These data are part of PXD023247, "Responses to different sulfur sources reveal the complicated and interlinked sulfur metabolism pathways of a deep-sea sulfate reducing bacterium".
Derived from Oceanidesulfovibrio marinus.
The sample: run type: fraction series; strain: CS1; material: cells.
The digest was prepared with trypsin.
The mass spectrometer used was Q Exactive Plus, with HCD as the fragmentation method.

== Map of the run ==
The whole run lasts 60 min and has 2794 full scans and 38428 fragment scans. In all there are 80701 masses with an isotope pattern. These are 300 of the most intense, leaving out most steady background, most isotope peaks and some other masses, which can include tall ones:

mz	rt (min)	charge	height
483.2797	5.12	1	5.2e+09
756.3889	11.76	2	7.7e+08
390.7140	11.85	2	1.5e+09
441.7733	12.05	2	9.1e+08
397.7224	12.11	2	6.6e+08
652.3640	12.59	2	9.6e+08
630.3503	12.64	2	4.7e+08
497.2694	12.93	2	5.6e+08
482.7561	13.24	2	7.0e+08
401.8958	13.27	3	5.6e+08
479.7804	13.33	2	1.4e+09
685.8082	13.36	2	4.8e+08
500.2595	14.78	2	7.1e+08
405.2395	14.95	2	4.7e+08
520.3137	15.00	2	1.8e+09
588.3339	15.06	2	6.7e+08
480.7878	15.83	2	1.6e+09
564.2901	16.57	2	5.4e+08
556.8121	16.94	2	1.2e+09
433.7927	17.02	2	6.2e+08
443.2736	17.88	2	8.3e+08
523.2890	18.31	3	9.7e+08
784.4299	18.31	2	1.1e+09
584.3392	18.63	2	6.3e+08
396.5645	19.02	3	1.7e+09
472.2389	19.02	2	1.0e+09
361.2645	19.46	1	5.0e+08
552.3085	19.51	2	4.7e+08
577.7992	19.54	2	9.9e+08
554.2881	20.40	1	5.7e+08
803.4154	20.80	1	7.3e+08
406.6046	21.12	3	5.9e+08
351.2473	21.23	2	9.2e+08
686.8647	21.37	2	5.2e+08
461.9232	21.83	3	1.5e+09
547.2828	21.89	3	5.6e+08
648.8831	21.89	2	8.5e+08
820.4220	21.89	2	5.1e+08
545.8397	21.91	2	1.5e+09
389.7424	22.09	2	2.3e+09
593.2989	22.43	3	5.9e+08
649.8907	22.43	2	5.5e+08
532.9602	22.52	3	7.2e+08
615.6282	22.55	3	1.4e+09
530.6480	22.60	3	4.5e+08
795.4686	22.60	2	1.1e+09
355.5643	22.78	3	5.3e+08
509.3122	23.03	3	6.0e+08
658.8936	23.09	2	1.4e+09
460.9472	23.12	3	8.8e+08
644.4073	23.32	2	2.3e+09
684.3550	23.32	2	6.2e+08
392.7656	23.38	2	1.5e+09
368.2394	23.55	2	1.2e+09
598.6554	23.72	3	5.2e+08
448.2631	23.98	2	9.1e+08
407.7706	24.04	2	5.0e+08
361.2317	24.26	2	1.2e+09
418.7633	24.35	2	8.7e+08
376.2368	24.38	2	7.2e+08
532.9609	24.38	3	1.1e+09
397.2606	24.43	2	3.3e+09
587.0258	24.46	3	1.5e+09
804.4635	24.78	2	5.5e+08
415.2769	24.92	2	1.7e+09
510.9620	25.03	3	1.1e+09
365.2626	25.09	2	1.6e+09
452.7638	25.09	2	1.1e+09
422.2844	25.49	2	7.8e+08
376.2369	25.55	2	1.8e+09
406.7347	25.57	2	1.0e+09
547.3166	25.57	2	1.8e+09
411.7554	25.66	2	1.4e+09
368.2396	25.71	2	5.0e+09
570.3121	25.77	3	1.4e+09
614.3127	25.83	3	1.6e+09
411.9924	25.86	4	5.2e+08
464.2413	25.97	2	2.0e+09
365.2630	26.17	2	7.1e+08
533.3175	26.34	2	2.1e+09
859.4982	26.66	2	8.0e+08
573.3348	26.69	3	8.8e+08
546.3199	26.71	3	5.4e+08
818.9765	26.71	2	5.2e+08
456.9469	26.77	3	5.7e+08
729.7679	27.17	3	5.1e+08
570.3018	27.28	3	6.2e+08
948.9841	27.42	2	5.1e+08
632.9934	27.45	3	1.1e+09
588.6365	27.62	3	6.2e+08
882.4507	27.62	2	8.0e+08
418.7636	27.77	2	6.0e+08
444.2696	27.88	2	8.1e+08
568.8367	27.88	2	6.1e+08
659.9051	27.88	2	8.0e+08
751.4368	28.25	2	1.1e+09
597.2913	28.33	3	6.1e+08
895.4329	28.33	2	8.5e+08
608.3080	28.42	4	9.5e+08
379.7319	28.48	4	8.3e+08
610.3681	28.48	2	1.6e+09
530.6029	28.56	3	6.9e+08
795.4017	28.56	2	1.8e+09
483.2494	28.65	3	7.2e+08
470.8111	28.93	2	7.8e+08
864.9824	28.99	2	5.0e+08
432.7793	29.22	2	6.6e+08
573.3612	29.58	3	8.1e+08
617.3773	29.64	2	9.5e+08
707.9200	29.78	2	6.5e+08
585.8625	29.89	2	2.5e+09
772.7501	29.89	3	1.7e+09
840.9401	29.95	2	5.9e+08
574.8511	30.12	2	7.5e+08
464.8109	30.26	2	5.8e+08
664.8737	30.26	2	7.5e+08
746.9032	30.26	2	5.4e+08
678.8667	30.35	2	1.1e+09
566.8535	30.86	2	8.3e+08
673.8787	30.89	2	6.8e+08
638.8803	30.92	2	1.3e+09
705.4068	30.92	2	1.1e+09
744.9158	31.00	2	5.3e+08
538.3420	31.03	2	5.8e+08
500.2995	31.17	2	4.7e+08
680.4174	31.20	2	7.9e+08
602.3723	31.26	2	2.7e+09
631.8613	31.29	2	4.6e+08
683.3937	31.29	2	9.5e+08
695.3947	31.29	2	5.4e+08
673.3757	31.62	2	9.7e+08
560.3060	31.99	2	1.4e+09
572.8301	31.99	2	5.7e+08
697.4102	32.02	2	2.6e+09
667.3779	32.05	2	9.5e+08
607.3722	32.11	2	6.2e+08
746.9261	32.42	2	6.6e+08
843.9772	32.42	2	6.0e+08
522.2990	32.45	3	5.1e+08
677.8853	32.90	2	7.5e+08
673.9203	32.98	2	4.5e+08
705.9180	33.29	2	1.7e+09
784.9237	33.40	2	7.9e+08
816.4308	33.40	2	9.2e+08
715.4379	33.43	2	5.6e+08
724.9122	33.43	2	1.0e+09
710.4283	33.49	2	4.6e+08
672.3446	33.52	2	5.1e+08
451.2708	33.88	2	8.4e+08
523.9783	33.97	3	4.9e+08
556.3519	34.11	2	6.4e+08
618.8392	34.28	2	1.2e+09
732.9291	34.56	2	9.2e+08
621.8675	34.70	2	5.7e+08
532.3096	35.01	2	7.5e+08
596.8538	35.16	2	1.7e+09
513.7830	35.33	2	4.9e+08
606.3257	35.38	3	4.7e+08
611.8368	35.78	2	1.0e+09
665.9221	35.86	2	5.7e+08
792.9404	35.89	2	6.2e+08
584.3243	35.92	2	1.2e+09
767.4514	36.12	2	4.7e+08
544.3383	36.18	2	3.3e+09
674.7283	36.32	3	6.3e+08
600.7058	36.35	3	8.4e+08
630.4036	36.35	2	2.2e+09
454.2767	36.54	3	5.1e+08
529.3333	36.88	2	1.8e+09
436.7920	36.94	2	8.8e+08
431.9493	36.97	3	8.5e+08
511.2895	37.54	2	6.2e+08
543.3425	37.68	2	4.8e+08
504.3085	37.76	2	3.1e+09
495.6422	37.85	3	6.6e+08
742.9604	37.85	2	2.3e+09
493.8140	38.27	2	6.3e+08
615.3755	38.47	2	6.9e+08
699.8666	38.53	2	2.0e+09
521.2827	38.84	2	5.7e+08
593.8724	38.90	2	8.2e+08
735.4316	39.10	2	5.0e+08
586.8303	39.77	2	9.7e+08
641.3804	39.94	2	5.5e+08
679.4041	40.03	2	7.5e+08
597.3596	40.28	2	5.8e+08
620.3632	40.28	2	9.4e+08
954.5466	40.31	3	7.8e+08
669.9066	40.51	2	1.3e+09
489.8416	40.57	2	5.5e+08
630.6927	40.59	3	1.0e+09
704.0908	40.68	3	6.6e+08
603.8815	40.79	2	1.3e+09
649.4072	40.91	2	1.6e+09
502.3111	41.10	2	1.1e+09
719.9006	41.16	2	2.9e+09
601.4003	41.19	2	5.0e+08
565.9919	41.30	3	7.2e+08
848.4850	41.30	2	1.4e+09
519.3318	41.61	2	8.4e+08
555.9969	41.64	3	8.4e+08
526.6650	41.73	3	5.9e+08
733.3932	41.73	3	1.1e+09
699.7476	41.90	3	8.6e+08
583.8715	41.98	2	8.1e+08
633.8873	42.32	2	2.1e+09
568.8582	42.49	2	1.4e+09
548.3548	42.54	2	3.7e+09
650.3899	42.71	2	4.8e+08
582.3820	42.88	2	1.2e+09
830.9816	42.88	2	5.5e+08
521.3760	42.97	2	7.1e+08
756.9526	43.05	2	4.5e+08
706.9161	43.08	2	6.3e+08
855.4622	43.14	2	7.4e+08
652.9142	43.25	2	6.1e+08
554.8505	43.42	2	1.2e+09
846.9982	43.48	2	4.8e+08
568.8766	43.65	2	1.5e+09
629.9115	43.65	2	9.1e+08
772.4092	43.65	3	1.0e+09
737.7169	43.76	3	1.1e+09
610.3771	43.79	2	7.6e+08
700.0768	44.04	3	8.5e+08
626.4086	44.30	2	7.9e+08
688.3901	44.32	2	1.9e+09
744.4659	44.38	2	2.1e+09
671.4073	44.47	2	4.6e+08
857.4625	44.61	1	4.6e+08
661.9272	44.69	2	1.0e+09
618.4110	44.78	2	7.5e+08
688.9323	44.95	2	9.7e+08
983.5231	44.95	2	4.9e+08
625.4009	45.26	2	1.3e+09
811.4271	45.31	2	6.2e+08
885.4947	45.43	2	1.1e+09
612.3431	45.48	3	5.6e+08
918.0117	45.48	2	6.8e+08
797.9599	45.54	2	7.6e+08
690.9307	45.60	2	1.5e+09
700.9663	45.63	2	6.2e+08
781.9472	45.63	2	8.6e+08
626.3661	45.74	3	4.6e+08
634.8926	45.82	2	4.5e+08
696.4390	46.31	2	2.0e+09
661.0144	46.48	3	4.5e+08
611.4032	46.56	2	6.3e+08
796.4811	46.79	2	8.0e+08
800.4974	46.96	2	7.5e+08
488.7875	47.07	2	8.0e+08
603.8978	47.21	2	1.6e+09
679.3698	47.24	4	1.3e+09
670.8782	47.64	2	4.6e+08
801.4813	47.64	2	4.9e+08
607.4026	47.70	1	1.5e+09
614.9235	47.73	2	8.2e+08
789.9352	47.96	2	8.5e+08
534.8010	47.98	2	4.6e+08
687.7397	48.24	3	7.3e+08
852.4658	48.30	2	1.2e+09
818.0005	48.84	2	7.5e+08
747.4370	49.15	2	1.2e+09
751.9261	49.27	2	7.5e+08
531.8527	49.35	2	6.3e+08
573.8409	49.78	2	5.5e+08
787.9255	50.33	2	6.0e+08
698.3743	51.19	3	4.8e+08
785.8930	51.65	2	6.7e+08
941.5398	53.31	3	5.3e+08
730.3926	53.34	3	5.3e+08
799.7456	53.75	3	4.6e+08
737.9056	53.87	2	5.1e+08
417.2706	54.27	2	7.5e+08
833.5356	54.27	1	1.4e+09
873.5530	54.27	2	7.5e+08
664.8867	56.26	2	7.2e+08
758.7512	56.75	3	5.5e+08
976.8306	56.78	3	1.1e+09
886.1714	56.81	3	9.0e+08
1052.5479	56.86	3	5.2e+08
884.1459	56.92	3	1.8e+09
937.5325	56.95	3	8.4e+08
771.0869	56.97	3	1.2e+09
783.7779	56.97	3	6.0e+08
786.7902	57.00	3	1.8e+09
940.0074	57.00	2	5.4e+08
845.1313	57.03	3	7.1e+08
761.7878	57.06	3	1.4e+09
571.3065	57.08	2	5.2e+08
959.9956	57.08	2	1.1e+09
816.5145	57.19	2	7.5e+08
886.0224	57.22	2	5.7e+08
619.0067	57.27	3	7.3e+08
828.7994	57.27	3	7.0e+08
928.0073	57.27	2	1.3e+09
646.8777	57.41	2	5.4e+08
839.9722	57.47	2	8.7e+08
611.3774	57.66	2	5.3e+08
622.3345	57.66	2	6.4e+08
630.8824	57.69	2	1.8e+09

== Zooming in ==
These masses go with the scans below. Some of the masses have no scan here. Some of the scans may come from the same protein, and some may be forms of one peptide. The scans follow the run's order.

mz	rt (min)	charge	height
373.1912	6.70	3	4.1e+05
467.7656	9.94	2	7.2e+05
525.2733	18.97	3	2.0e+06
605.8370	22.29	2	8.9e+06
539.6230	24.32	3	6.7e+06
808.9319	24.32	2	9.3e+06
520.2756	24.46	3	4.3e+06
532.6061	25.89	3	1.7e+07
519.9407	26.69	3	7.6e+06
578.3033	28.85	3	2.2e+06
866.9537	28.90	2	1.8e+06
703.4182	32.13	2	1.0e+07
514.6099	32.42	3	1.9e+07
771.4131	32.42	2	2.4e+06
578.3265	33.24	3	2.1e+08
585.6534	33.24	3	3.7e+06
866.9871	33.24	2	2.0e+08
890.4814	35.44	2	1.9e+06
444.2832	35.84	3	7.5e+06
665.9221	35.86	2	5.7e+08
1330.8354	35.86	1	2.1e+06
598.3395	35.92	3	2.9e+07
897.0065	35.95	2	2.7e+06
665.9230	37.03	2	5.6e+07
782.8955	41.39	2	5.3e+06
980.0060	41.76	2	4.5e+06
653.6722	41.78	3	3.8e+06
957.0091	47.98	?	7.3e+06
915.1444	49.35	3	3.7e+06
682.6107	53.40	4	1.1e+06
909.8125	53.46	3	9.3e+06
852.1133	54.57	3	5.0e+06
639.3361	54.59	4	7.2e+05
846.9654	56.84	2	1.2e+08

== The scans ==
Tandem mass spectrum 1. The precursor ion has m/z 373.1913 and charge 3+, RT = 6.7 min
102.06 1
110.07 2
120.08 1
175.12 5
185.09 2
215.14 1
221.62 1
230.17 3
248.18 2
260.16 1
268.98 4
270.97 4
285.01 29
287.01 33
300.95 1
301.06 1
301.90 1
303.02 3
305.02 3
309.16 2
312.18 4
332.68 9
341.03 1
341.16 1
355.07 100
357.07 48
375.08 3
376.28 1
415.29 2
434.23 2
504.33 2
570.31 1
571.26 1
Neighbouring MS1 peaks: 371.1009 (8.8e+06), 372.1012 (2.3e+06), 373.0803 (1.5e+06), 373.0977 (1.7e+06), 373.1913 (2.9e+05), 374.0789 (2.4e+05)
Top candidate: (+229.16)-M(+15.99)GIGSDHR
Probability: 90%
Close rivals: none in contention
Source protein: UDP-glucose 6-dehydrogenase (DQK91_06730, A0A6P1ZMD2)
Peak annotations:
102.06 1 ?
110.07 2 immonium H
120.08 1 ?
175.12 5 y1
185.09 2 ?
215.14 1 ?
221.62 1 ?
230.17 3 whole tag
248.18 2 ?
260.16 1 ?
268.98 4 ?
270.97 4 ?
285.01 29 ?
287.01 33 ?
300.95 1 ?
301.06 1 ?
301.90 1 ?
303.02 3 ?
305.02 3 ?
309.16 2 ?
312.18 4 y2
332.68 9 ?
341.03 1 ?
341.16 1 ?
355.07 100 ?
357.07 48 ?
375.08 3 ?
376.28 1 ?
415.29 2 ?
434.23 2 b2
504.33 2 ?
570.31 1 ?
571.26 1 y5

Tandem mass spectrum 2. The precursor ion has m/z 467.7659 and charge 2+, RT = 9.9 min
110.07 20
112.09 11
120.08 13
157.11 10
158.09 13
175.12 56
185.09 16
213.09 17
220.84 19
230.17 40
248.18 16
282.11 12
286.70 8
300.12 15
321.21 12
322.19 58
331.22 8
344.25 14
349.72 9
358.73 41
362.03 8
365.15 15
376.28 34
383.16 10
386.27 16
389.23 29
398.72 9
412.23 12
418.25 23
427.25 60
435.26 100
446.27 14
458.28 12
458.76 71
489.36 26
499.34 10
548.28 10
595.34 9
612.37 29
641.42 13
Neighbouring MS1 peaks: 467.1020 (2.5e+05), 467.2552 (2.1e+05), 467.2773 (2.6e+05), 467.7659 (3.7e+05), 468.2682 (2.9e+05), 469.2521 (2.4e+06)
Top candidate: unidentified

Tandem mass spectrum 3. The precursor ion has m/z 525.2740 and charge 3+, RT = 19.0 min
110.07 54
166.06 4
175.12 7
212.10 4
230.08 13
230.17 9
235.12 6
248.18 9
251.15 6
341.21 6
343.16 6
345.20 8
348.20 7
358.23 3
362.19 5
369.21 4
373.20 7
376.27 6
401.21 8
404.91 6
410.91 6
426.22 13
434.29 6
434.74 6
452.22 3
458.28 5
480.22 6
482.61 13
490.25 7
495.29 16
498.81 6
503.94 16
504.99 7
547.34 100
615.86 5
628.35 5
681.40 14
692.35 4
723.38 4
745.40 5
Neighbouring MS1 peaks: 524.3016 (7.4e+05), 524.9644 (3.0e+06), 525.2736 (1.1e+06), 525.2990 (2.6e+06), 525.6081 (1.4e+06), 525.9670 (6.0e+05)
Top candidate: (+229.16)-IDM(+15.99)SHPNIVM(+15.99)R
Probability: 90%
Close rivals: none in contention
Source protein: Glutamine--tRNA ligase (glnS, A0ABX6NML9)
Peak annotations:
110.07 54 immonium H
166.06 4 ?
175.12 7 y1
212.10 4 ?
230.08 13 ?
230.17 9 whole tag
235.12 6 ?
248.18 9 ?
251.15 6 ?
341.21 6 y6-CH4SO²⁺
343.16 6 ?
345.20 8 ?
348.20 7 ?
358.23 3 ?
362.19 5 ?
369.21 4 ?
373.20 7 y6²⁺
376.27 6 ?
401.21 8 ?
404.91 6 ?
410.91 6 ?
426.22 13 ?
434.29 6 ?
434.74 6 ?
452.22 3 ?
458.28 5 b2
480.22 6 ?
482.61 13 ?
490.25 7 ?
495.29 16 ?
498.81 6 ?
503.94 16 prec-CH4SO³⁺
504.99 7 ?
547.34 100 ?
615.86 5 ?
628.35 5 b4-CH4SO
681.40 14 y6-CH4SO
692.35 4 b4
723.38 4 ?
745.40 5 y6

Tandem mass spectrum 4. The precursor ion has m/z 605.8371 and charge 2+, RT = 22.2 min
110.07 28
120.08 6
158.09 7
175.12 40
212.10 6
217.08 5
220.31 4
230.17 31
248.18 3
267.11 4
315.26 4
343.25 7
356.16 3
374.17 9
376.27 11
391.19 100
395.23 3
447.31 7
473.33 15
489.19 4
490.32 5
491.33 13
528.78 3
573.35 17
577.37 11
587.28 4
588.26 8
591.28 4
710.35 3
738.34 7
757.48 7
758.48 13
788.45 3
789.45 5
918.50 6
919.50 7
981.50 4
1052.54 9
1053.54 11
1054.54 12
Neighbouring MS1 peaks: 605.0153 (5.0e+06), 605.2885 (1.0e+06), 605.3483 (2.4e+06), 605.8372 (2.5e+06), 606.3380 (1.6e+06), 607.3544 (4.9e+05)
Top candidate: (+229.16)-GGSC(+57.02)FPK(+229.16)
Probability: 45%
Close rivals: none in contention
Source protein: UDP-glucose 6-dehydrogenase (DQK91_06730, A0A6P1ZMD2), if the peptide is right
Peak annotations:
110.07 28 ?
120.08 6 immonium F
158.09 7 ?
175.12 40 ?
212.10 6 ?
217.08 5 ?
220.31 4 ?
230.17 31 whole tag
248.18 3 ?
267.11 4 ?
315.26 4 ?
343.25 7 ?
356.16 3 ?
374.17 9 ?
376.27 11 y1
391.19 100 ?
395.23 3 ?
447.31 7 ?
473.33 15 y2
489.19 4 ?
490.32 5 ?
491.33 13 ?
528.78 3 ?
573.35 17 ?
577.37 11 ?
587.28 4 ?
588.26 8 ?
591.28 4 b4
710.35 3 a5
738.34 7 b5
757.48 7 ?
758.48 13 ?
788.45 3 ?
789.45 5 ?
918.50 6 ?
919.50 7 ?
981.50 4 ?
1052.54 9 ?
1053.54 11 ?
1054.54 12 ?

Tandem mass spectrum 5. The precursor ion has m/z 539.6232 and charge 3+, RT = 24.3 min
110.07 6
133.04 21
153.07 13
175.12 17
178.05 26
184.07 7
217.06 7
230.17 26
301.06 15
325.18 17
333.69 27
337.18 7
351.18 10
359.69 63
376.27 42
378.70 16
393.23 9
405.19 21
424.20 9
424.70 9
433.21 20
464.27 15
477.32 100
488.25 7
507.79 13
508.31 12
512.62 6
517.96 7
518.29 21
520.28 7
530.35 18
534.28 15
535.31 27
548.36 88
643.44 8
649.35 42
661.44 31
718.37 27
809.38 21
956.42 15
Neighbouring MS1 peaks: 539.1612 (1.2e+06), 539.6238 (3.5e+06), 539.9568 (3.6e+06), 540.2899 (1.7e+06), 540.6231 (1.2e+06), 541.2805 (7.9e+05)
Top candidate: (+229.16)-YAANC(+57.02)M(+15.99)LATK(+229.16)
Probability: 99%
Close rivals: none in contention
Source protein: UDP-glucose 6-dehydrogenase (DQK91_06730, A0A6P1ZMD2)
Peak annotations:
110.07 6 ?
133.04 21 immonium C(cam)
153.07 13 ?
175.12 17 ?
178.05 26 ?
184.07 7 ?
217.06 7 ?
230.17 26 whole tag
301.06 15 ?
325.18 17 ?
333.69 27 ?
337.18 7 ?
351.18 10 ?
359.69 63 ?
376.27 42 y1
378.70 16 ?
393.23 9 b1
405.19 21 ?
424.20 9 ?
424.70 9 ?
433.21 20 ?
464.27 15 b2
477.32 100 y2
488.25 7 ?
507.79 13 ?
508.31 12 ?
512.62 6 ?
517.96 7 ?
518.29 21 prec-CH4SO³⁺
520.28 7 ?
530.35 18 y3-H2O
534.28 15 ?
535.31 27 b3
548.36 88 y3
643.44 8 y4-H2O
649.35 42 b4
661.44 31 y4
718.37 27 ?
809.38 21 b5
956.42 15 b6

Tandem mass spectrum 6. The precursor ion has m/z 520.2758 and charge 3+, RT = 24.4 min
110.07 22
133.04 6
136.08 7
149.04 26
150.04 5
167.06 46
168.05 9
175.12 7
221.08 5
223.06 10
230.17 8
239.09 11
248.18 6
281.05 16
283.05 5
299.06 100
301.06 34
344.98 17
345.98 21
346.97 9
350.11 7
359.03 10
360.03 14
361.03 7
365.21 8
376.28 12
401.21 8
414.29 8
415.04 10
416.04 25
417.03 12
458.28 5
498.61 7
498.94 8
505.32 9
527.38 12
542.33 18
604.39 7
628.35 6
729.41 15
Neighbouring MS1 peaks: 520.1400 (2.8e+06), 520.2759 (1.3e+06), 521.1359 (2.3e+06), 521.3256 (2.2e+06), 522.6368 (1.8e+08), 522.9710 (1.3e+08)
Top candidate: not identified

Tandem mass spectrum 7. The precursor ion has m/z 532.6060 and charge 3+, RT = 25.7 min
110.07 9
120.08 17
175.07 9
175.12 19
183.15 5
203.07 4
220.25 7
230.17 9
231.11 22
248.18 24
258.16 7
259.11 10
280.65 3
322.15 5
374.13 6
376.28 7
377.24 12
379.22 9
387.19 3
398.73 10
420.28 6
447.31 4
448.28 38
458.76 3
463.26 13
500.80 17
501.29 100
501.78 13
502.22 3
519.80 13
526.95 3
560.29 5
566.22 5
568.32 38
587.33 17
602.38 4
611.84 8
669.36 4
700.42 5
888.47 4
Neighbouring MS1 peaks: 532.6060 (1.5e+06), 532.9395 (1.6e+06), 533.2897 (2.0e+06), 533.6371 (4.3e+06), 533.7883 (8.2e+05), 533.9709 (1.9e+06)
Top candidate: not identified

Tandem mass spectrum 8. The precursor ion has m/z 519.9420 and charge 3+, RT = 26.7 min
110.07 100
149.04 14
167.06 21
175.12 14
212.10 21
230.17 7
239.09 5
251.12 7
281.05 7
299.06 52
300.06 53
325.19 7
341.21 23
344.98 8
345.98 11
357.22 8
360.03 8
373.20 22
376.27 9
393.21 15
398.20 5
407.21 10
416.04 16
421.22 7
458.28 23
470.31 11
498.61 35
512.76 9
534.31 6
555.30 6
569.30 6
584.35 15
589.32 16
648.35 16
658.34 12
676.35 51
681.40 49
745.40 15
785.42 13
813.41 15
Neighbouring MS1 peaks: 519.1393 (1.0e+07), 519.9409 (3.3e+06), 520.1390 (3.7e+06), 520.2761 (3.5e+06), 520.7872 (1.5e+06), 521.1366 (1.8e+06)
Against scan 3, this peptide measures about 16.00 Da lighter. The peaks in common include that scan's b2, y1, y6 and y6²⁺. Moved by the same mass: scan 3's b4 to 676.35.
Top candidate: (+229.16)-IDMSHPNIVM(+15.99)R
Probability: 99%
Close rivals: none in contention
Source protein: Glutamine--tRNA ligase (glnS, A0ABX6NML9)
Peak annotations:
110.07 100 immonium H
149.04 14 ?
167.06 21 ?
175.12 14 y1
212.10 21 internal PN
230.17 7 whole tag
239.09 5 ?
251.12 7 ?
281.05 7 ?
299.06 52 ?
300.06 53 ?
325.19 7 internal PNI
341.21 23 y6-CH4SO²⁺
344.98 8 ?
345.98 11 ?
357.22 8 y3-CH4SO
360.03 8 ?
373.20 22 y6²⁺
376.27 9 ?
393.21 15 ?
398.20 5 b5-H2O²⁺
407.21 10 b5²⁺
416.04 16 ?
421.22 7 y3
458.28 23 b2
470.31 11 y4-CH4SO
498.61 35 prec-CH4SO³⁺
512.76 9 b7²⁺
534.31 6 y4
555.30 6 ?
569.30 6 b8²⁺
584.35 15 y5-CH4SO
589.32 16 b3
648.35 16 y5
658.34 12 b4-H2O
676.35 51 b4
681.40 49 y6-CH4SO
745.40 15 y6
785.42 13 a5
813.41 15 b5

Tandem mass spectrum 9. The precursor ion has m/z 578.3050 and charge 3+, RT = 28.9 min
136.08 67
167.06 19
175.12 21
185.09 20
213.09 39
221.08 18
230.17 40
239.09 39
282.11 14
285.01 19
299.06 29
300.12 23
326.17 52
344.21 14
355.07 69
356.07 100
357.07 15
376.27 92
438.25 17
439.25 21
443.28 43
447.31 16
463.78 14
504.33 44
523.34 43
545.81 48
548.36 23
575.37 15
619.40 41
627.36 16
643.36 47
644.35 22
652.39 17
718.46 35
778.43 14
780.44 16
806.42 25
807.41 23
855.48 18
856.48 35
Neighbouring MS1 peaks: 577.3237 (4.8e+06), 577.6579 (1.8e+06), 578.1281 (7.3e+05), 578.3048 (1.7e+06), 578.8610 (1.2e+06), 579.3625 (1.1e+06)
Top candidate: (+229.16)-EVGQYM(+15.99)QEFK(+229.16)
Probability: 99%
Close rivals: none in contention
Source protein: UDP-glucose 6-dehydrogenase (DQK91_06730, A0A6P1ZMD2)
Peak annotations:
136.08 67 immonium Y
167.06 19 ?
175.12 21 ?
185.09 20 ?
213.09 39 ?
221.08 18 ?
230.17 40 whole tag
239.09 39 ?
282.11 14 ?
285.01 19 ?
299.06 29 ?
300.12 23 ?
326.17 52 ?
344.21 14 ?
355.07 69 ?
356.07 100 ?
357.07 15 ?
376.27 92 y1
438.25 17 ?
439.25 21 ?
443.28 43 ?
447.31 16 ?
463.78 14 ?
504.33 44 ?
523.34 43 y2
545.81 48 ?
548.36 23 ?
575.37 15 ?
619.40 41 ?
627.36 16 ?
643.36 47 b4
644.35 22 ?
652.39 17 y3
718.46 35 ?
778.43 14 a5
780.44 16 y4
806.42 25 b5
807.41 23 ?
855.48 18 ?
856.48 35 ?

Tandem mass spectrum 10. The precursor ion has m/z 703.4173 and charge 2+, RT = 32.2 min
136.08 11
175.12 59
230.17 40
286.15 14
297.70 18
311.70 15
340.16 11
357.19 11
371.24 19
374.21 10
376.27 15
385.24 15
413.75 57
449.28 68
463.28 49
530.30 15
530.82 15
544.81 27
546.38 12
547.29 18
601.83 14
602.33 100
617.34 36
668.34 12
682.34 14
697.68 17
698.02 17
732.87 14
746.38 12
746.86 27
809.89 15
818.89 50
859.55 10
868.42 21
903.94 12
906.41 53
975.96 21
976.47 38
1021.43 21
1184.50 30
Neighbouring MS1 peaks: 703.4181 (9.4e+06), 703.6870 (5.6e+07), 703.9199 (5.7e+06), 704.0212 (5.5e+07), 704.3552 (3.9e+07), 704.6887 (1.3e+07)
Top candidate: no reliable match

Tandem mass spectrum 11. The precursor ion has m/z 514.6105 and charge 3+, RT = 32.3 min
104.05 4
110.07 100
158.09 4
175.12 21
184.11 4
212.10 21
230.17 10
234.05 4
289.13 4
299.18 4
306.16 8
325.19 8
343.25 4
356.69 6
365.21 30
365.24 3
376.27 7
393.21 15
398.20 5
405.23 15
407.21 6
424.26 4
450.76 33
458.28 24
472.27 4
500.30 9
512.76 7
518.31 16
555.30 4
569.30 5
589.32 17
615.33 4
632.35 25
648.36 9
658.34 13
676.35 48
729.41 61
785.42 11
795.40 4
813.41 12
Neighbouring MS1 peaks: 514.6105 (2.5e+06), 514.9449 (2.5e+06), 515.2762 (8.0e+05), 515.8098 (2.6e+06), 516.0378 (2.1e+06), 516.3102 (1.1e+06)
Against scan 8, this peptide measures about 15.99 Da lighter. Recurring here: scan 8's b2, b3, b4, b5, b5²⁺, b7²⁺, b8²⁺ and y1. Shifted by that mass, divided by the ion's charge: that scan's y3 to 405.23, y4 to 518.31, y5 to 632.35, y6 to 729.41, y6²⁺ to 365.21.
Top candidate: (+229.16)-IDMSHPNIVMR
Probability: 99%
Close rivals: none in contention
Source protein: Glutamine--tRNA ligase (glnS, A0ABX6NML9)
Peak annotations:
104.05 4 immonium M
110.07 100 immonium H
158.09 4 y1-NH3
175.12 21 y1
184.11 4 internal PN-CO
212.10 21 internal PN
230.17 10 whole tag
234.05 4 ?
289.13 4 y2-NH3
299.18 4 ?
306.16 8 y2
325.19 8 internal PNI
343.25 4 b1
356.69 6 y6-NH3²⁺
365.21 30 y6²⁺
365.24 3 ?
376.27 7 ?
393.21 15 ?
398.20 5 b5-H2O²⁺
405.23 15 y3
407.21 6 b5²⁺
424.26 4 internal PNIV
450.76 33 ?
458.28 24 b2
472.27 4 ?
500.30 9 ?
512.76 7 b7²⁺
518.31 16 y4
555.30 4 ?
569.30 5 b8²⁺
589.32 17 b3
615.33 4 y5-NH3
632.35 25 y5
648.36 9 a4
658.34 13 b4-H2O
676.35 48 b4
729.41 61 y6
785.42 11 a5
795.40 4 b5-H2O
813.41 12 b5

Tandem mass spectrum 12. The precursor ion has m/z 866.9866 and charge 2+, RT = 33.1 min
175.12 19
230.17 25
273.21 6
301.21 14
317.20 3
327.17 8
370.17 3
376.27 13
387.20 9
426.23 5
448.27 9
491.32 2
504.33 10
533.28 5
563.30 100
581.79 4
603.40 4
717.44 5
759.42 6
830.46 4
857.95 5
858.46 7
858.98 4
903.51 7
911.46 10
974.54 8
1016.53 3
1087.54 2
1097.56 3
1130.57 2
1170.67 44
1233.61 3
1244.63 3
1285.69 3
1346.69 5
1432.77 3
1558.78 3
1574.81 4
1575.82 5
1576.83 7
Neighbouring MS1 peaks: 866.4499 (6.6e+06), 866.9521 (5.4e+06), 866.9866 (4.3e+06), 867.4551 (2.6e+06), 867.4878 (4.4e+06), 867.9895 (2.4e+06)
Top candidate: (+229.16)-AFDPVAGENVQK(+229.16)
Probability: 99%
Close rivals: none in contention
Source protein: UDP-glucose 6-dehydrogenase (DQK91_06730, A0A6P1ZMD2)
Peak annotations:
175.12 19 ?
230.17 25 whole tag
273.21 6 a1
301.21 14 b1
317.20 3 ?
327.17 8 ?
370.17 3 ?
376.27 13 y1
387.20 9 ?
426.23 5 ?
448.27 9 b2
491.32 2 ?
504.33 10 y2
533.28 5 ?
563.30 100 b3
581.79 4 ?
603.40 4 y3
717.44 5 y4
759.42 6 b5
830.46 4 b6
857.95 5 ?
858.46 7 ?
858.98 4 ?
903.51 7 y6
911.46 10 ?
974.54 8 y7
1016.53 3 b8
1087.54 2 ?
1097.56 3 ?
1130.57 2 b9
1170.67 44 y9
1233.61 3 ?
1244.63 3 ?
1285.69 3 y10
1346.69 5 ?
1432.77 3 y11
1558.78 3 ?
1574.81 4 ?
1575.82 5 ?
1576.83 7 ?

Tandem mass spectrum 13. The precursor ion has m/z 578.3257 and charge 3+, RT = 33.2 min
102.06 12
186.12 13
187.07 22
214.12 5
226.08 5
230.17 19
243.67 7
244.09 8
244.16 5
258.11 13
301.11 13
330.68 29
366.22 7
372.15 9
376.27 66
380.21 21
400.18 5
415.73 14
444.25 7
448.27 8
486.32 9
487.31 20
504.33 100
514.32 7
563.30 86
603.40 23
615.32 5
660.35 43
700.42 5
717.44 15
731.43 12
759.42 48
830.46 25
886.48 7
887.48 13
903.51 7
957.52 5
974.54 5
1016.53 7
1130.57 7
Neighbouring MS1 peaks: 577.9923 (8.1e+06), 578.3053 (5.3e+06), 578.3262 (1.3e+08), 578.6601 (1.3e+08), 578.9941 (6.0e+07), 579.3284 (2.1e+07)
Same neutral mass as scan 12, in a different charge state and at about the same time. Recurring here: that scan's b8, b9, y1, y2, y3, y4, y6 and y7.
Top candidate: (+229.16)-AFDPVAGENVQK(+229.16)
Probability: 99%
Close rivals: none in contention
Source protein: UDP-glucose 6-dehydrogenase (DQK91_06730, A0A6P1ZMD2)
Peak annotations:
102.06 12 immonium E
186.12 13 internal NV-CO
187.07 22 internal GE
214.12 5 internal NV
226.08 5 internal EN-H2O
230.17 19 whole tag
243.67 7 ?
244.09 8 internal EN
244.16 5 y2-NH3²⁺
258.11 13 internal AGE
301.11 13 internal GEN
330.68 29 ?
366.22 7 ?
372.15 9 internal AGEN
376.27 66 y1
380.21 21 ?
400.18 5 internal GENV
415.73 14 ?
444.25 7 ?
448.27 8 b2
486.32 9 y2-H2O
487.31 20 y2-NH3
504.33 100 y2
514.32 7 ?
563.30 86 b3
603.40 23 y3
615.32 5 ?
660.35 43 b4
700.42 5 y4-NH3
717.44 15 y4
731.43 12 a5
759.42 48 b5
830.46 25 b6
886.48 7 y6-NH3
887.48 13 b7
903.51 7 y6
957.52 5 y7-NH3
974.54 5 y7
1016.53 7 b8
1130.57 7 b9

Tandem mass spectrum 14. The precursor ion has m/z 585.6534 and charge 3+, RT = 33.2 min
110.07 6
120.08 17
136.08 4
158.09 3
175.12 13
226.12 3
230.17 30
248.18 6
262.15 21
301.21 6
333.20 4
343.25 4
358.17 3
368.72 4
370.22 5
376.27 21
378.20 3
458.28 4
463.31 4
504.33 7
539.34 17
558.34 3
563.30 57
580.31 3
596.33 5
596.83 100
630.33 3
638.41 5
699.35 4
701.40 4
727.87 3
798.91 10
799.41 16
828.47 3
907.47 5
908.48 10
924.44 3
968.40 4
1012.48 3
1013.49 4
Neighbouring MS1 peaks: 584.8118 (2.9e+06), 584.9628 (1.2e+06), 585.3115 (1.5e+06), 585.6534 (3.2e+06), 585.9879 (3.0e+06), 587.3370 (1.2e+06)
Top candidate: no peptide assigned

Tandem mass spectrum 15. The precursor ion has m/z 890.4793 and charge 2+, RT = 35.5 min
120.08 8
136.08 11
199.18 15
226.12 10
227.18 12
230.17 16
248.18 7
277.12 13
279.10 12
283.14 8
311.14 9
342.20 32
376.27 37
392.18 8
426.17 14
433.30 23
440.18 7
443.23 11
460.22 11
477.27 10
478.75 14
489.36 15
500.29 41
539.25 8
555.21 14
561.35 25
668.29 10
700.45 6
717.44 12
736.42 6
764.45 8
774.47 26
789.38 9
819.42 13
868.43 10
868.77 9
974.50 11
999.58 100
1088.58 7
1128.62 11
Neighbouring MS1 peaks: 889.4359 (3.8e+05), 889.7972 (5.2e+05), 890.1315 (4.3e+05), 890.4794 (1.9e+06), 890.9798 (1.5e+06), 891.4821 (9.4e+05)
Top candidate: IIDYFEPQGGVQGK(+229.16)
Probability: 99%
Close rivals: none in contention
Source protein: UDP-glucose 6-dehydrogenase (DQK91_06730, A0A6P1ZMD2)
Peak annotations:
120.08 8 immonium F
136.08 11 immonium Y
199.18 15 a2
226.12 10 internal PQ
227.18 12 b2
230.17 16 whole tag
248.18 7 ?
277.12 13 internal FE
279.10 12 internal DY
283.14 8 internal YF-CO
311.14 9 internal YF
342.20 32 b3
376.27 37 y1
392.18 8 internal IDY
426.17 14 internal DYF
433.30 23 y2
440.18 7 internal YFE
443.23 11 ?
460.22 11 ?
477.27 10 ?
478.75 14 ?
489.36 15 ?
500.29 41 y8²⁺
539.25 8 internal IDYF
555.21 14 internal DYFE
561.35 25 y3
668.29 10 ?
700.45 6 ?
717.44 12 y5
736.42 6 ?
764.45 8 ?
774.47 26 y6
789.38 9 ?
819.42 13 ?
868.43 10 ?
868.77 9 ?
974.50 11 ?
999.58 100 y8
1088.58 7 ?
1128.62 11 y9

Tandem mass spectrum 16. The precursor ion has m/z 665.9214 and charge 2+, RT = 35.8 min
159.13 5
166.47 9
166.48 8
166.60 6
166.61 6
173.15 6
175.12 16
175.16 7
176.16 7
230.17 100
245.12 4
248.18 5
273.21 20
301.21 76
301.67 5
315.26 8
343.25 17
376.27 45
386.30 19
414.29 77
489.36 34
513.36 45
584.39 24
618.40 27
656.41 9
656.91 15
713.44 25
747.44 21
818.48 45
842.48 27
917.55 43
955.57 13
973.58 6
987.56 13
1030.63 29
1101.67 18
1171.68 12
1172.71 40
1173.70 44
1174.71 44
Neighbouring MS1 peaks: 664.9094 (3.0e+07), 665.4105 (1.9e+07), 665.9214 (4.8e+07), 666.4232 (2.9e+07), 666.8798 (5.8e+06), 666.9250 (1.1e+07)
Top candidate: (+229.16)-AIVAEELK(+229.16)
Probability: 99%
Close rivals: none in contention
Source protein: UDP-glucose 6-dehydrogenase (DQK91_06730, A0A6P1ZMD2)
Peak annotations:
159.13 5 ?
166.47 9 ?
166.48 8 ?
166.60 6 ?
166.61 6 ?
173.15 6 ?
175.12 16 ?
175.16 7 ?
176.16 7 ?
230.17 100 whole tag
245.12 4 ?
248.18 5 ?
273.21 20 a1
301.21 76 b1
301.67 5 ?
315.26 8 ?
343.25 17 ?
376.27 45 y1
386.30 19 a2
414.29 77 b2
489.36 34 y2
513.36 45 b3
584.39 24 b4
618.40 27 y3
656.41 9 ?
656.91 15 prec-H2O²⁺
713.44 25 b5
747.44 21 y4
818.48 45 y5
842.48 27 b6
917.55 43 y6
955.57 13 b7
973.58 6 ?
987.56 13 ?
1030.63 29 y7
1101.67 18 ?
1171.68 12 ?
1172.71 40 ?
1173.70 44 ?
1174.71 44 ?

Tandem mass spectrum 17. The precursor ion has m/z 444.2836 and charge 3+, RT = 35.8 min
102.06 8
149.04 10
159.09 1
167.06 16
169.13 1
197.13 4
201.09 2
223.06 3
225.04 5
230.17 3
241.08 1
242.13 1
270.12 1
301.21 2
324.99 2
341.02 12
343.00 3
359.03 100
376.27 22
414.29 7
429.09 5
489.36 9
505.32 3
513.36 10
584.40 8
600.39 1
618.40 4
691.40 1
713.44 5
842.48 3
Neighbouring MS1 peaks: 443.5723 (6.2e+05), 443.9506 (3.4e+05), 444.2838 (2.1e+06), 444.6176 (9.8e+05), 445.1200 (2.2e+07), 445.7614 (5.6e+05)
Same neutral mass as scan 16, at another charge and at about the same time. Recurring here: scan 16's b2, b3, b4, b5, b6, y1, y2 and y3.
Top candidate: (+229.16)-AIVAEELK(+229.16)
Probability: 99%
Close rivals: none in contention
Source protein: UDP-glucose 6-dehydrogenase (DQK91_06730, A0A6P1ZMD2)
Peak annotations:
102.06 8 immonium E
149.04 10 ?
159.09 1 ?
167.06 16 ?
169.13 1 ?
197.13 4 ?
201.09 2 ?
223.06 3 ?
225.04 5 ?
230.17 3 whole tag
241.08 1 ?
242.13 1 ?
270.12 1 ?
301.21 2 b1
324.99 2 ?
341.02 12 ?
343.00 3 ?
359.03 100 ?
376.27 22 y1
414.29 7 b2
429.09 5 ?
489.36 9 y2
505.32 3 ?
513.36 10 b3
584.40 8 b4
600.39 1 y3-H2O
618.40 4 y3
691.40 1 ?
713.44 5 b5
842.48 3 b6

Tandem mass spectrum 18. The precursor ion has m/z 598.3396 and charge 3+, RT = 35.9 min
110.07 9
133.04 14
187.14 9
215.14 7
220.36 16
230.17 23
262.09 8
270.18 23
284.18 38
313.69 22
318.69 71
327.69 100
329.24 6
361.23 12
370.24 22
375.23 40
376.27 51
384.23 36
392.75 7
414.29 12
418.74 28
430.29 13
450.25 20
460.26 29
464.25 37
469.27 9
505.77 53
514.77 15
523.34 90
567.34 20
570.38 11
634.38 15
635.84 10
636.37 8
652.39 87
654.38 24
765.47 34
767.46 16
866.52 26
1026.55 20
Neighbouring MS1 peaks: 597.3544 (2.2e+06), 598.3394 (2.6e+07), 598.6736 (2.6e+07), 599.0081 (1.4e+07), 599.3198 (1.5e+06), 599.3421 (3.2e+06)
Top candidate: (+229.16)-VTHSLC(+57.02)TLEFK(+229.16)
Probability: 99%
Close rivals: none in contention
Source protein: Glutamine--tRNA ligase (glnS, A0ABX6NML9)
Peak annotations:
110.07 9 immonium H
133.04 14 immonium C(cam)
187.14 9 internal TL-CO
215.14 7 internal TL
220.36 16 ?
230.17 23 whole tag
262.09 8 internal C(+57.02)T
270.18 23 ?
284.18 38 b3²⁺
313.69 22 ?
318.69 71 b4-H2O²⁺
327.69 100 b4²⁺
329.24 6 b1
361.23 12 ?
370.24 22 ?
375.23 40 b5-H2O²⁺
376.27 51 y1
384.23 36 b5²⁺
392.75 7 ?
414.29 12 ?
418.74 28 ?
430.29 13 b2
450.25 20 ?
460.26 29 ?
464.25 37 b6²⁺
469.27 9 ?
505.77 53 b7-H2O²⁺
514.77 15 b7²⁺
523.34 90 y2
567.34 20 b3
570.38 11 ?
634.38 15 y3-H2O
635.84 10 b9²⁺
636.37 8 ?
652.39 87 y3
654.38 24 b4
765.47 34 y4
767.46 16 b5
866.52 26 y5
1026.55 20 y6

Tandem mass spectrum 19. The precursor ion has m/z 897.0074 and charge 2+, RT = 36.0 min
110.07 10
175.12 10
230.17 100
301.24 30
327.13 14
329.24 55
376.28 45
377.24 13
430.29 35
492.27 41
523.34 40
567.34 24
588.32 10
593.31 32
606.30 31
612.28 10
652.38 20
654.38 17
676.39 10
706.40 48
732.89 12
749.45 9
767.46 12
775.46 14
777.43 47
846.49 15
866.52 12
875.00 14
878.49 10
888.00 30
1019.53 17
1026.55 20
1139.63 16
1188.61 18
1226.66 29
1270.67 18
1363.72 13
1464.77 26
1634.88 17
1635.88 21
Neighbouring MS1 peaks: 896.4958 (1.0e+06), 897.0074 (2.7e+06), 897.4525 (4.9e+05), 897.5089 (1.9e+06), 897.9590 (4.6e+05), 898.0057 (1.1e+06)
Same neutral mass as scan 18, in a different charge state and at about the same time. Recurring here: that scan's b3, b4, b5, y1, y2, y3, y5 and y6.
Top candidate: (+229.16)-VTHSLC(+57.02)TLEFK(+229.16)
Probability: 99%
Close rivals: none in contention
Source protein: Glutamine--tRNA ligase (glnS, A0ABX6NML9)
Peak annotations:
110.07 10 immonium H
175.12 10 ?
230.17 100 whole tag
301.24 30 a1
327.13 14 ?
329.24 55 b1
376.28 45 y1
377.24 13 ?
430.29 35 b2
492.27 41 ?
523.34 40 y2
567.34 24 b3
588.32 10 ?
593.31 32 ?
606.30 31 ?
612.28 10 ?
652.38 20 y3
654.38 17 b4
676.39 10 ?
706.40 48 ?
732.89 12 y10²⁺
749.45 9 b5-H2O
767.46 12 b5
775.46 14 ?
777.43 47 ?
846.49 15 ?
866.52 12 y5
875.00 14 ?
878.49 10 ?
888.00 30 prec-H2O²⁺
1019.53 17 ?
1026.55 20 y6
1139.63 16 y7
1188.61 18 ?
1226.66 29 y8
1270.67 18 b9
1363.72 13 y9
1464.77 26 y10
1634.88 17 ?
1635.88 21 ?

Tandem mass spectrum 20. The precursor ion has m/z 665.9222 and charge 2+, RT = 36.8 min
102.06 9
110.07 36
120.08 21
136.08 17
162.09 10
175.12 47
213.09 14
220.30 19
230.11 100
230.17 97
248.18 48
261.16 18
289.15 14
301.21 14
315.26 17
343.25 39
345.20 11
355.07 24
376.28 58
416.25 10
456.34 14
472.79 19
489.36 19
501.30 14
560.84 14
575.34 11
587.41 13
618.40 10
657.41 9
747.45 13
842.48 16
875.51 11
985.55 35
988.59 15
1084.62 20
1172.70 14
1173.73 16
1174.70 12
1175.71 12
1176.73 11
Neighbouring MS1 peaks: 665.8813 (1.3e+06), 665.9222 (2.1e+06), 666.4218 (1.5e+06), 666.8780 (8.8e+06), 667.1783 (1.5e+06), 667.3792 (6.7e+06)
Top candidate: (+229.16)-LLQEEIK(+229.16)
Probability: 90%
Close rivals: none in contention
Peak annotations:
102.06 9 immonium E
110.07 36 ?
120.08 21 ?
136.08 17 ?
162.09 10 ?
175.12 47 ?
213.09 14 ?
220.30 19 ?
230.11 100 ?
230.17 97 whole tag
248.18 48 ?
261.16 18 ?
289.15 14 ?
301.21 14 ?
315.26 17 a1
343.25 39 b1
345.20 11 ?
355.07 24 ?
376.28 58 y1
416.25 10 ?
456.34 14 b2
472.79 19 ?
489.36 19 y2
501.30 14 ?
560.84 14 ?
575.34 11 ?
587.41 13 ?
618.40 10 y3
657.41 9 prec-NH3²⁺
747.45 13 y4
842.48 16 b5
875.51 11 y5
985.55 35 ?
988.59 15 y6
1084.62 20 ?
1172.70 14 ?
1173.73 16 ?
1174.70 12 ?
1175.71 12 ?
1176.73 11 ?

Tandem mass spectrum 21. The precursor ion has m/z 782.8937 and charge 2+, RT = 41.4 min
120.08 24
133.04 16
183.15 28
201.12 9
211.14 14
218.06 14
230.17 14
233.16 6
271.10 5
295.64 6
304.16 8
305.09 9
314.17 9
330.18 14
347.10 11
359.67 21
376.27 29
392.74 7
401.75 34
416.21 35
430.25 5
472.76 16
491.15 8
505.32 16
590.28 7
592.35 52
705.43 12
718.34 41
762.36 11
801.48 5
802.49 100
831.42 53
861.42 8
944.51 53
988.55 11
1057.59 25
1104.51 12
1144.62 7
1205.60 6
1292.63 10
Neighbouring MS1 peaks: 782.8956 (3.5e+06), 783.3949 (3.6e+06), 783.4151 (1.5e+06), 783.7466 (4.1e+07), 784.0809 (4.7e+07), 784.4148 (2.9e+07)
Top candidate: ISFINEVANIC(+57.02)ER
Probability: 90%
Close rivals: none in contention
Source protein: UDP-glucose 6-dehydrogenase (DQK91_06730, A0A6P1ZMD2)
Peak annotations:
120.08 24 immonium F
133.04 16 immonium C(cam)
183.15 28 ?
201.12 9 b2
211.14 14 ?
218.06 14 ?
230.17 14 ?
233.16 6 ?
271.10 5 ?
295.64 6 ?
304.16 8 ?
305.09 9 ?
314.17 9 ?
330.18 14 b3-H2O
347.10 11 ?
359.67 21 ?
376.27 29 ?
392.74 7 ?
401.75 34 ?
416.21 35 ?
430.25 5 ?
472.76 16 ?
491.15 8 ?
505.32 16 ?
590.28 7 ?
592.35 52 ?
705.43 12 ?
718.34 41 ?
762.36 11 y6
801.48 5 ?
802.49 100 ?
831.42 53 ?
861.42 8 y7
944.51 53 ?
988.55 11 ?
1057.59 25 ?
1104.51 12 y9
1144.62 7 ?
1205.60 6 ?
1292.63 10 ?

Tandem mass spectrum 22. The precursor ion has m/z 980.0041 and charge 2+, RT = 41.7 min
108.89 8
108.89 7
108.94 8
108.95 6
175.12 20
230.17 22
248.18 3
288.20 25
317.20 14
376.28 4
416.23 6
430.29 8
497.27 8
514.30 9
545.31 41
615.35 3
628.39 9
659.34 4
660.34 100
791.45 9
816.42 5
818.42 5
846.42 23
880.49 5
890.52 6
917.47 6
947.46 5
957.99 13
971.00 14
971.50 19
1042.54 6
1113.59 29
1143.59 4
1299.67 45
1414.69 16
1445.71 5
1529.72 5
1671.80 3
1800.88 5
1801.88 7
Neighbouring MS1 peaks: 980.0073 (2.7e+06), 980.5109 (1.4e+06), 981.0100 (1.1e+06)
Top candidate: (+229.16)-SLDDWPVTSNTPELR
Probability: 99%
Close rivals: none in contention
Source protein: Phosphomannomutase/phosphoglucomutase (E8L03_08310, A0ABX6NEE6)
Peak annotations:
108.89 8 ?
108.89 7 ?
108.94 8 ?
108.95 6 ?
175.12 20 y1
230.17 22 whole tag
248.18 3 ?
288.20 25 y2
317.20 14 b1
376.28 4 ?
416.23 6 ?
430.29 8 b2
497.27 8 y4-NH3
514.30 9 y4
545.31 41 b3
615.35 3 y5
628.39 9 ?
659.34 4 ?
660.34 100 b4
791.45 9 ?
816.42 5 y7
818.42 5 a5
846.42 23 b5
880.49 5 ?
890.52 6 ?
917.47 6 y8
947.46 5 ?
957.99 13 ?
971.00 14 prec-H2O²⁺
971.50 19 prec-H2O²⁺ 13C
1042.54 6 b7
1113.59 29 y10
1143.59 4 b8
1299.67 45 y11
1414.69 16 y12
1445.71 5 b11
1529.72 5 y13
1671.80 3 b13
1800.88 5 ?
1801.88 7 ?

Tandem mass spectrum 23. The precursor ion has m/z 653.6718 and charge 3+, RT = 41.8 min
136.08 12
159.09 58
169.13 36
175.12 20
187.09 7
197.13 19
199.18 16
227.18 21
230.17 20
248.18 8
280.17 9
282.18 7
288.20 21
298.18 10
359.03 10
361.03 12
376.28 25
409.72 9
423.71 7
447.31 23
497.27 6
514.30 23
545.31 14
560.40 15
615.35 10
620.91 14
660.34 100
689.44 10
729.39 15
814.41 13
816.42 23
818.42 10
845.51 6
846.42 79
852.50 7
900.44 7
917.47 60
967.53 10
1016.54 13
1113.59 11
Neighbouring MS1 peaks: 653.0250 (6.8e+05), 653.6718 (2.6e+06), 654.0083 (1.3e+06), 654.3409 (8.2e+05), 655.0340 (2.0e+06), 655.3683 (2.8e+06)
The same neutral mass as scan 22, in a different charge state and at about the same time. Shared peaks include that scan's b5, y1, y2, y4, y5, y7, y8 and y10.
Top candidate: (+229.16)-SLDDWPVTSNTPELR
Probability: 99%
Close rivals: none in contention
Source protein: Phosphomannomutase/phosphoglucomutase (E8L03_08310, A0ABX6NEE6)
Peak annotations:
136.08 12 ?
159.09 58 immonium W
169.13 36 internal PV-CO
175.12 20 y1
187.09 7 ?
197.13 19 internal PV
199.18 16 ?
227.18 21 ?
230.17 20 whole tag
248.18 8 ?
280.17 9 internal PVT-H2O
282.18 7 ?
288.20 21 y2
298.18 10 internal PVT
359.03 10 ?
361.03 12 ?
376.28 25 ?
409.72 9 ?
423.71 7 ?
447.31 23 ?
497.27 6 y4-NH3
514.30 23 y4
545.31 14 b3
560.40 15 ?
615.35 10 y5
620.91 14 ?
660.34 100 b4
689.44 10 ?
729.39 15 y6
814.41 13 ?
816.42 23 y7
818.42 10 a5
845.51 6 ?
846.42 79 b5
852.50 7 ?
900.44 7 y8-NH3
917.47 60 y8
967.53 10 ?
1016.54 13 y9
1113.59 11 y10

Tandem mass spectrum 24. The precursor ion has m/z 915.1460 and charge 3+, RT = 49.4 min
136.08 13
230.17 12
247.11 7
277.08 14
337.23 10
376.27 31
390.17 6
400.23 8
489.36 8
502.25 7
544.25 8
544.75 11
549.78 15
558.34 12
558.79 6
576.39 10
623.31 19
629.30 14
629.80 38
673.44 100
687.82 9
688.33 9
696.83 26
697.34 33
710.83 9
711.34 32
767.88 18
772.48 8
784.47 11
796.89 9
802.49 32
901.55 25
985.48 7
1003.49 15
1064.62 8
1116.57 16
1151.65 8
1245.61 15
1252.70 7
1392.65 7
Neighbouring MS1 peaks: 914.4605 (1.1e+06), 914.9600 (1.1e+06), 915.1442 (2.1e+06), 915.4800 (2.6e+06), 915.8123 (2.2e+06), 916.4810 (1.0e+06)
Top candidate: (+229.16)-NTINEDSLEM(+15.99)VTSYVEPSLK(+229.16)
Probability: 99%
Close rivals: none in contention
Source protein: Glutamine--tRNA ligase (glnS, A0ABX6NML9)
Peak annotations:
136.08 13 immonium Y
230.17 12 whole tag
247.11 7 internal M(+15.99)V
277.08 14 internal EM(+15.99)
337.23 10 y4²⁺
376.27 31 y1
390.17 6 internal LEM(+15.99)
400.23 8 ?
489.36 8 y2
502.25 7 ?
544.25 8 ?
544.75 11 ?
549.78 15 ?
558.34 12 b3
558.79 6 ?
576.39 10 y3
623.31 19 ?
629.30 14 ?
629.80 38 ?
673.44 100 y4
687.82 9 ?
688.33 9 ?
696.83 26 ?
697.34 33 ?
710.83 9 ?
711.34 32 ?
767.88 18 ?
772.48 8 ?
784.47 11 y5-H2O
796.89 9 ?
802.49 32 y5
901.55 25 y6
985.48 7 b7-H2O
1003.49 15 b7
1064.62 8 y7
1116.57 16 b8
1151.65 8 y8
1245.61 15 b9
1252.70 7 y9
1392.65 7 b10

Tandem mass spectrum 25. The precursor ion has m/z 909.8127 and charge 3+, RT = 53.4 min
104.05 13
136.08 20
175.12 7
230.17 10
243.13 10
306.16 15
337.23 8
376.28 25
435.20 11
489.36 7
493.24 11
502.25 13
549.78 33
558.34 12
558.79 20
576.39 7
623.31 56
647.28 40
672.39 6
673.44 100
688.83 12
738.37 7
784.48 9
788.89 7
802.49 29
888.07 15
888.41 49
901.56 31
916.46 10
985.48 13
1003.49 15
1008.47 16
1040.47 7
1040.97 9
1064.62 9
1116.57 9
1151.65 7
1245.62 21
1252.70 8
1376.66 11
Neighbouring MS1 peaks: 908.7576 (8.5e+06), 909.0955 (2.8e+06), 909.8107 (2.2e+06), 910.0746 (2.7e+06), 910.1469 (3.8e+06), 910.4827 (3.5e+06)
Against scan 24, the neutral mass is about 16.00 Da lighter. Shared peaks include that scan's y3, y4, y4²⁺, y5, y6, y7, y8 and y9. Moved by the same mass: scan 24's b10 to 1376.66.
Top candidate: (+229.16)-NTINEDSLEMVTSYVEPSLK(+229.16)
Probability: 99%
Close rivals: none in contention
Source protein: Glutamine--tRNA ligase (glnS, A0ABX6NML9)
Peak annotations:
104.05 13 immonium M
136.08 20 immonium Y
175.12 7 ?
230.17 10 whole tag
243.13 10 internal LE
306.16 15 ?
337.23 8 y4²⁺
376.28 25 y1
435.20 11 ?
489.36 7 y2
493.24 11 ?
502.25 13 ?
549.78 33 ?
558.34 12 b3
558.79 20 ?
576.39 7 y3
623.31 56 ?
647.28 40 ?
672.39 6 b4
673.44 100 y4
688.83 12 ?
738.37 7 ?
784.48 9 y5-H2O
788.89 7 ?
802.49 29 y5
888.07 15 ?
888.41 49 ?
901.56 31 y6
916.46 10 b6
985.48 13 b7-H2O
1003.49 15 b7
1008.47 16 ?
1040.47 7 ?
1040.97 9 ?
1064.62 9 y7
1116.57 9 b8
1151.65 7 y8
1245.62 21 b9
1252.70 8 y9
1376.66 11 b10

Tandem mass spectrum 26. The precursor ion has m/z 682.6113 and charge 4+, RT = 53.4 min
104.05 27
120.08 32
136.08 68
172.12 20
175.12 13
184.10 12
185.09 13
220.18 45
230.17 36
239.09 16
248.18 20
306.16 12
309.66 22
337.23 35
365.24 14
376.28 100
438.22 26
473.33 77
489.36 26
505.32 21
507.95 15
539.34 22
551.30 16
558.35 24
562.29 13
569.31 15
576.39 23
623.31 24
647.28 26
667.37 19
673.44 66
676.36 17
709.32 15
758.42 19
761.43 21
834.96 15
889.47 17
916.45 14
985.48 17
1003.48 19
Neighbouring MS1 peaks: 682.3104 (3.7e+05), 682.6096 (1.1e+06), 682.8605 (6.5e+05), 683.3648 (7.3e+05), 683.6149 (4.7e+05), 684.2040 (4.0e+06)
Same neutral mass as scan 25, at another charge and at about the same time. Shared peaks include scan 25's b3, b6, b7, y1, y2, y3, y4 and y4²⁺.
Top candidate: (+229.16)-NTINEDSLEMVTSYVEPSLK(+229.16)
Probability: 90%
Close rivals: none in contention
Source protein: Glutamine--tRNA ligase (glnS, A0ABX6NML9)
Peak annotations:
104.05 27 immonium M
120.08 32 ?
136.08 68 immonium Y
172.12 20 ?
175.12 13 ?
184.10 12 ?
185.09 13 ?
220.18 45 ?
230.17 36 whole tag
239.09 16 ?
248.18 20 ?
306.16 12 ?
309.66 22 ?
337.23 35 y4²⁺
365.24 14 ?
376.28 100 y1
438.22 26 ?
473.33 77 ?
489.36 26 y2
505.32 21 ?
507.95 15 ?
539.34 22 ?
551.30 16 ?
558.35 24 b3
562.29 13 ?
569.31 15 ?
576.39 23 y3
623.31 24 ?
647.28 26 ?
667.37 19 ?
673.44 66 y4
676.36 17 ?
709.32 15 ?
758.42 19 ?
761.43 21 ?
834.96 15 ?
889.47 17 ?
916.45 14 b6
985.48 17 b7-H2O
1003.48 19 b7

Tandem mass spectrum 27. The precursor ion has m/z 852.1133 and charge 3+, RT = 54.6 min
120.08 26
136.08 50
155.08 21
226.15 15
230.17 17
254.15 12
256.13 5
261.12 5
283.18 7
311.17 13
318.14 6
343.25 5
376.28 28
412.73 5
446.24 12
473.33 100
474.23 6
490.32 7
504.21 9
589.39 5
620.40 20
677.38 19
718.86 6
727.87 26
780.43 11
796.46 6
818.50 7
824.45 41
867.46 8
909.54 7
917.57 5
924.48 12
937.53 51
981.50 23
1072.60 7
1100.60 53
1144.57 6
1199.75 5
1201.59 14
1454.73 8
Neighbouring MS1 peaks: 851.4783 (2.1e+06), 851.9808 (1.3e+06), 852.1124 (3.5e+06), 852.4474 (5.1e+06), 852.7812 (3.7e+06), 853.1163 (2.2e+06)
Top candidate: (+229.16)-IGYNFIYPGVGYGGSC(+57.02)FPK(+229.16)
Probability: 99%
Close rivals: none in contention
Source protein: UDP-glucose 6-dehydrogenase (DQK91_06730, A0A6P1ZMD2)
Peak annotations:
120.08 26 immonium F
136.08 50 immonium Y
155.08 21 internal PG
226.15 15 ?
230.17 17 whole tag
254.15 12 internal PGV
256.13 5 ?
261.12 5 internal YP
283.18 7 ?
311.17 13 internal PGVG
318.14 6 internal YPG
343.25 5 b1
376.28 28 y1
412.73 5 ?
446.24 12 ?
473.33 100 y2
474.23 6 internal PGVGY
490.32 7 ?
504.21 9 ?
589.39 5 ?
620.40 20 y3
677.38 19 b4
718.86 6 y12-H2O²⁺
727.87 26 y12²⁺
780.43 11 y4
796.46 6 a5
818.50 7 ?
824.45 41 b5
867.46 8 y5
909.54 7 a6
917.57 5 ?
924.48 12 y6
937.53 51 b6
981.50 23 y7
1072.60 7 a7
1100.60 53 b7
1144.57 6 y8
1199.75 5 ?
1201.59 14 y9
1454.73 8 y12

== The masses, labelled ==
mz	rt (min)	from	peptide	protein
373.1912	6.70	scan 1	(+229.16)-M(+15.99)GIGSDHR	UDP-glucose 6-dehydrogenase (A0A6P1ZMD2)
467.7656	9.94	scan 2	unknown	-
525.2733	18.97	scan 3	(+229.16)-IDM(+15.99)SHPNIVM(+15.99)R	glnS
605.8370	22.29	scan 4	(+229.16)-GGSC(+57.02)FPK(+229.16) (only a guess)	UDP-glucose 6-dehydrogenase (A0A6P1ZMD2), if the peptide is right
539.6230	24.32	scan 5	(+229.16)-YAANC(+57.02)M(+15.99)LATK(+229.16)	UDP-glucose 6-dehydrogenase (A0A6P1ZMD2)
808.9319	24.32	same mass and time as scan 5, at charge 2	(+229.16)-YAANC(+57.02)M(+15.99)LATK(+229.16)	UDP-glucose 6-dehydrogenase (A0A6P1ZMD2)
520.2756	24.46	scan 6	unknown	-
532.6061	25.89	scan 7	unknown	-
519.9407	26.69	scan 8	(+229.16)-IDMSHPNIVM(+15.99)R	glnS
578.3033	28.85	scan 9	(+229.16)-EVGQYM(+15.99)QEFK(+229.16)	UDP-glucose 6-dehydrogenase (A0A6P1ZMD2)
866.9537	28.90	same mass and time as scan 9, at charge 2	(+229.16)-EVGQYM(+15.99)QEFK(+229.16)	UDP-glucose 6-dehydrogenase (A0A6P1ZMD2)
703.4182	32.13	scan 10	unknown	-
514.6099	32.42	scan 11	(+229.16)-IDMSHPNIVMR	glnS
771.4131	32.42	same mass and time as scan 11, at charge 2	(+229.16)-IDMSHPNIVMR	glnS
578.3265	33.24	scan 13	(+229.16)-AFDPVAGENVQK(+229.16)	UDP-glucose 6-dehydrogenase (A0A6P1ZMD2)
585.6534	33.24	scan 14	unknown	-
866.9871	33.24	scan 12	(+229.16)-AFDPVAGENVQK(+229.16)	UDP-glucose 6-dehydrogenase (A0A6P1ZMD2)
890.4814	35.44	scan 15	IIDYFEPQGGVQGK(+229.16)	UDP-glucose 6-dehydrogenase (A0A6P1ZMD2)
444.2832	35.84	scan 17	(+229.16)-AIVAEELK(+229.16)	UDP-glucose 6-dehydrogenase (A0A6P1ZMD2)
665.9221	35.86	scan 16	(+229.16)-AIVAEELK(+229.16)	UDP-glucose 6-dehydrogenase (A0A6P1ZMD2)
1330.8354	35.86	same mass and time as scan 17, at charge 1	(+229.16)-AIVAEELK(+229.16)	UDP-glucose 6-dehydrogenase (A0A6P1ZMD2)
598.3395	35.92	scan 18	(+229.16)-VTHSLC(+57.02)TLEFK(+229.16)	glnS
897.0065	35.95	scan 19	(+229.16)-VTHSLC(+57.02)TLEFK(+229.16)	glnS
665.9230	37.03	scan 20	(+229.16)-LLQEEIK(+229.16)	-
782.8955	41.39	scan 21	ISFINEVANIC(+57.02)ER	UDP-glucose 6-dehydrogenase (A0A6P1ZMD2)
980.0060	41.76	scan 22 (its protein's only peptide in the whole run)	(+229.16)-SLDDWPVTSNTPELR	Phosphomannomutase/phosphoglucomutase (A0ABX6NEE6) (rests on one peptide)
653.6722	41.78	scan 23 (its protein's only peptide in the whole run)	(+229.16)-SLDDWPVTSNTPELR	Phosphomannomutase/phosphoglucomutase (A0ABX6NEE6) (rests on one peptide)
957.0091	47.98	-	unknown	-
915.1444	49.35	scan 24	(+229.16)-NTINEDSLEM(+15.99)VTSYVEPSLK(+229.16)	glnS
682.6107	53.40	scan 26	(+229.16)-NTINEDSLEMVTSYVEPSLK(+229.16)	glnS
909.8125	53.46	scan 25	(+229.16)-NTINEDSLEMVTSYVEPSLK(+229.16)	glnS
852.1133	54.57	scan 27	(+229.16)-IGYNFIYPGVGYGGSC(+57.02)FPK(+229.16)	UDP-glucose 6-dehydrogenase (A0A6P1ZMD2)
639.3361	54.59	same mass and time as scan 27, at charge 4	(+229.16)-IGYNFIYPGVGYGGSC(+57.02)FPK(+229.16)	UDP-glucose 6-dehydrogenase (A0A6P1ZMD2)
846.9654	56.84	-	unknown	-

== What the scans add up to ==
- Scans 1, 5, 9, 12, 13, 15, 16, 17, 21 and 27: 8 peptides of UDP-glucose 6-dehydrogenase (DQK91_06730, A0A6P1ZMD2). These scans cover residues 105-114, 132-139, 211-233, 243-269, 306-319 and 356-367 of its 445 residues. Scan 4 may belong here too.
- Scans 3, 8, 11, 18, 19, 24, 25 and 26: 3 peptides of Glutamine--tRNA ligase (glnS, A0ABX6NML9). These scans cover residues 181-191, 229-239 and 496-515 of its 564 residues.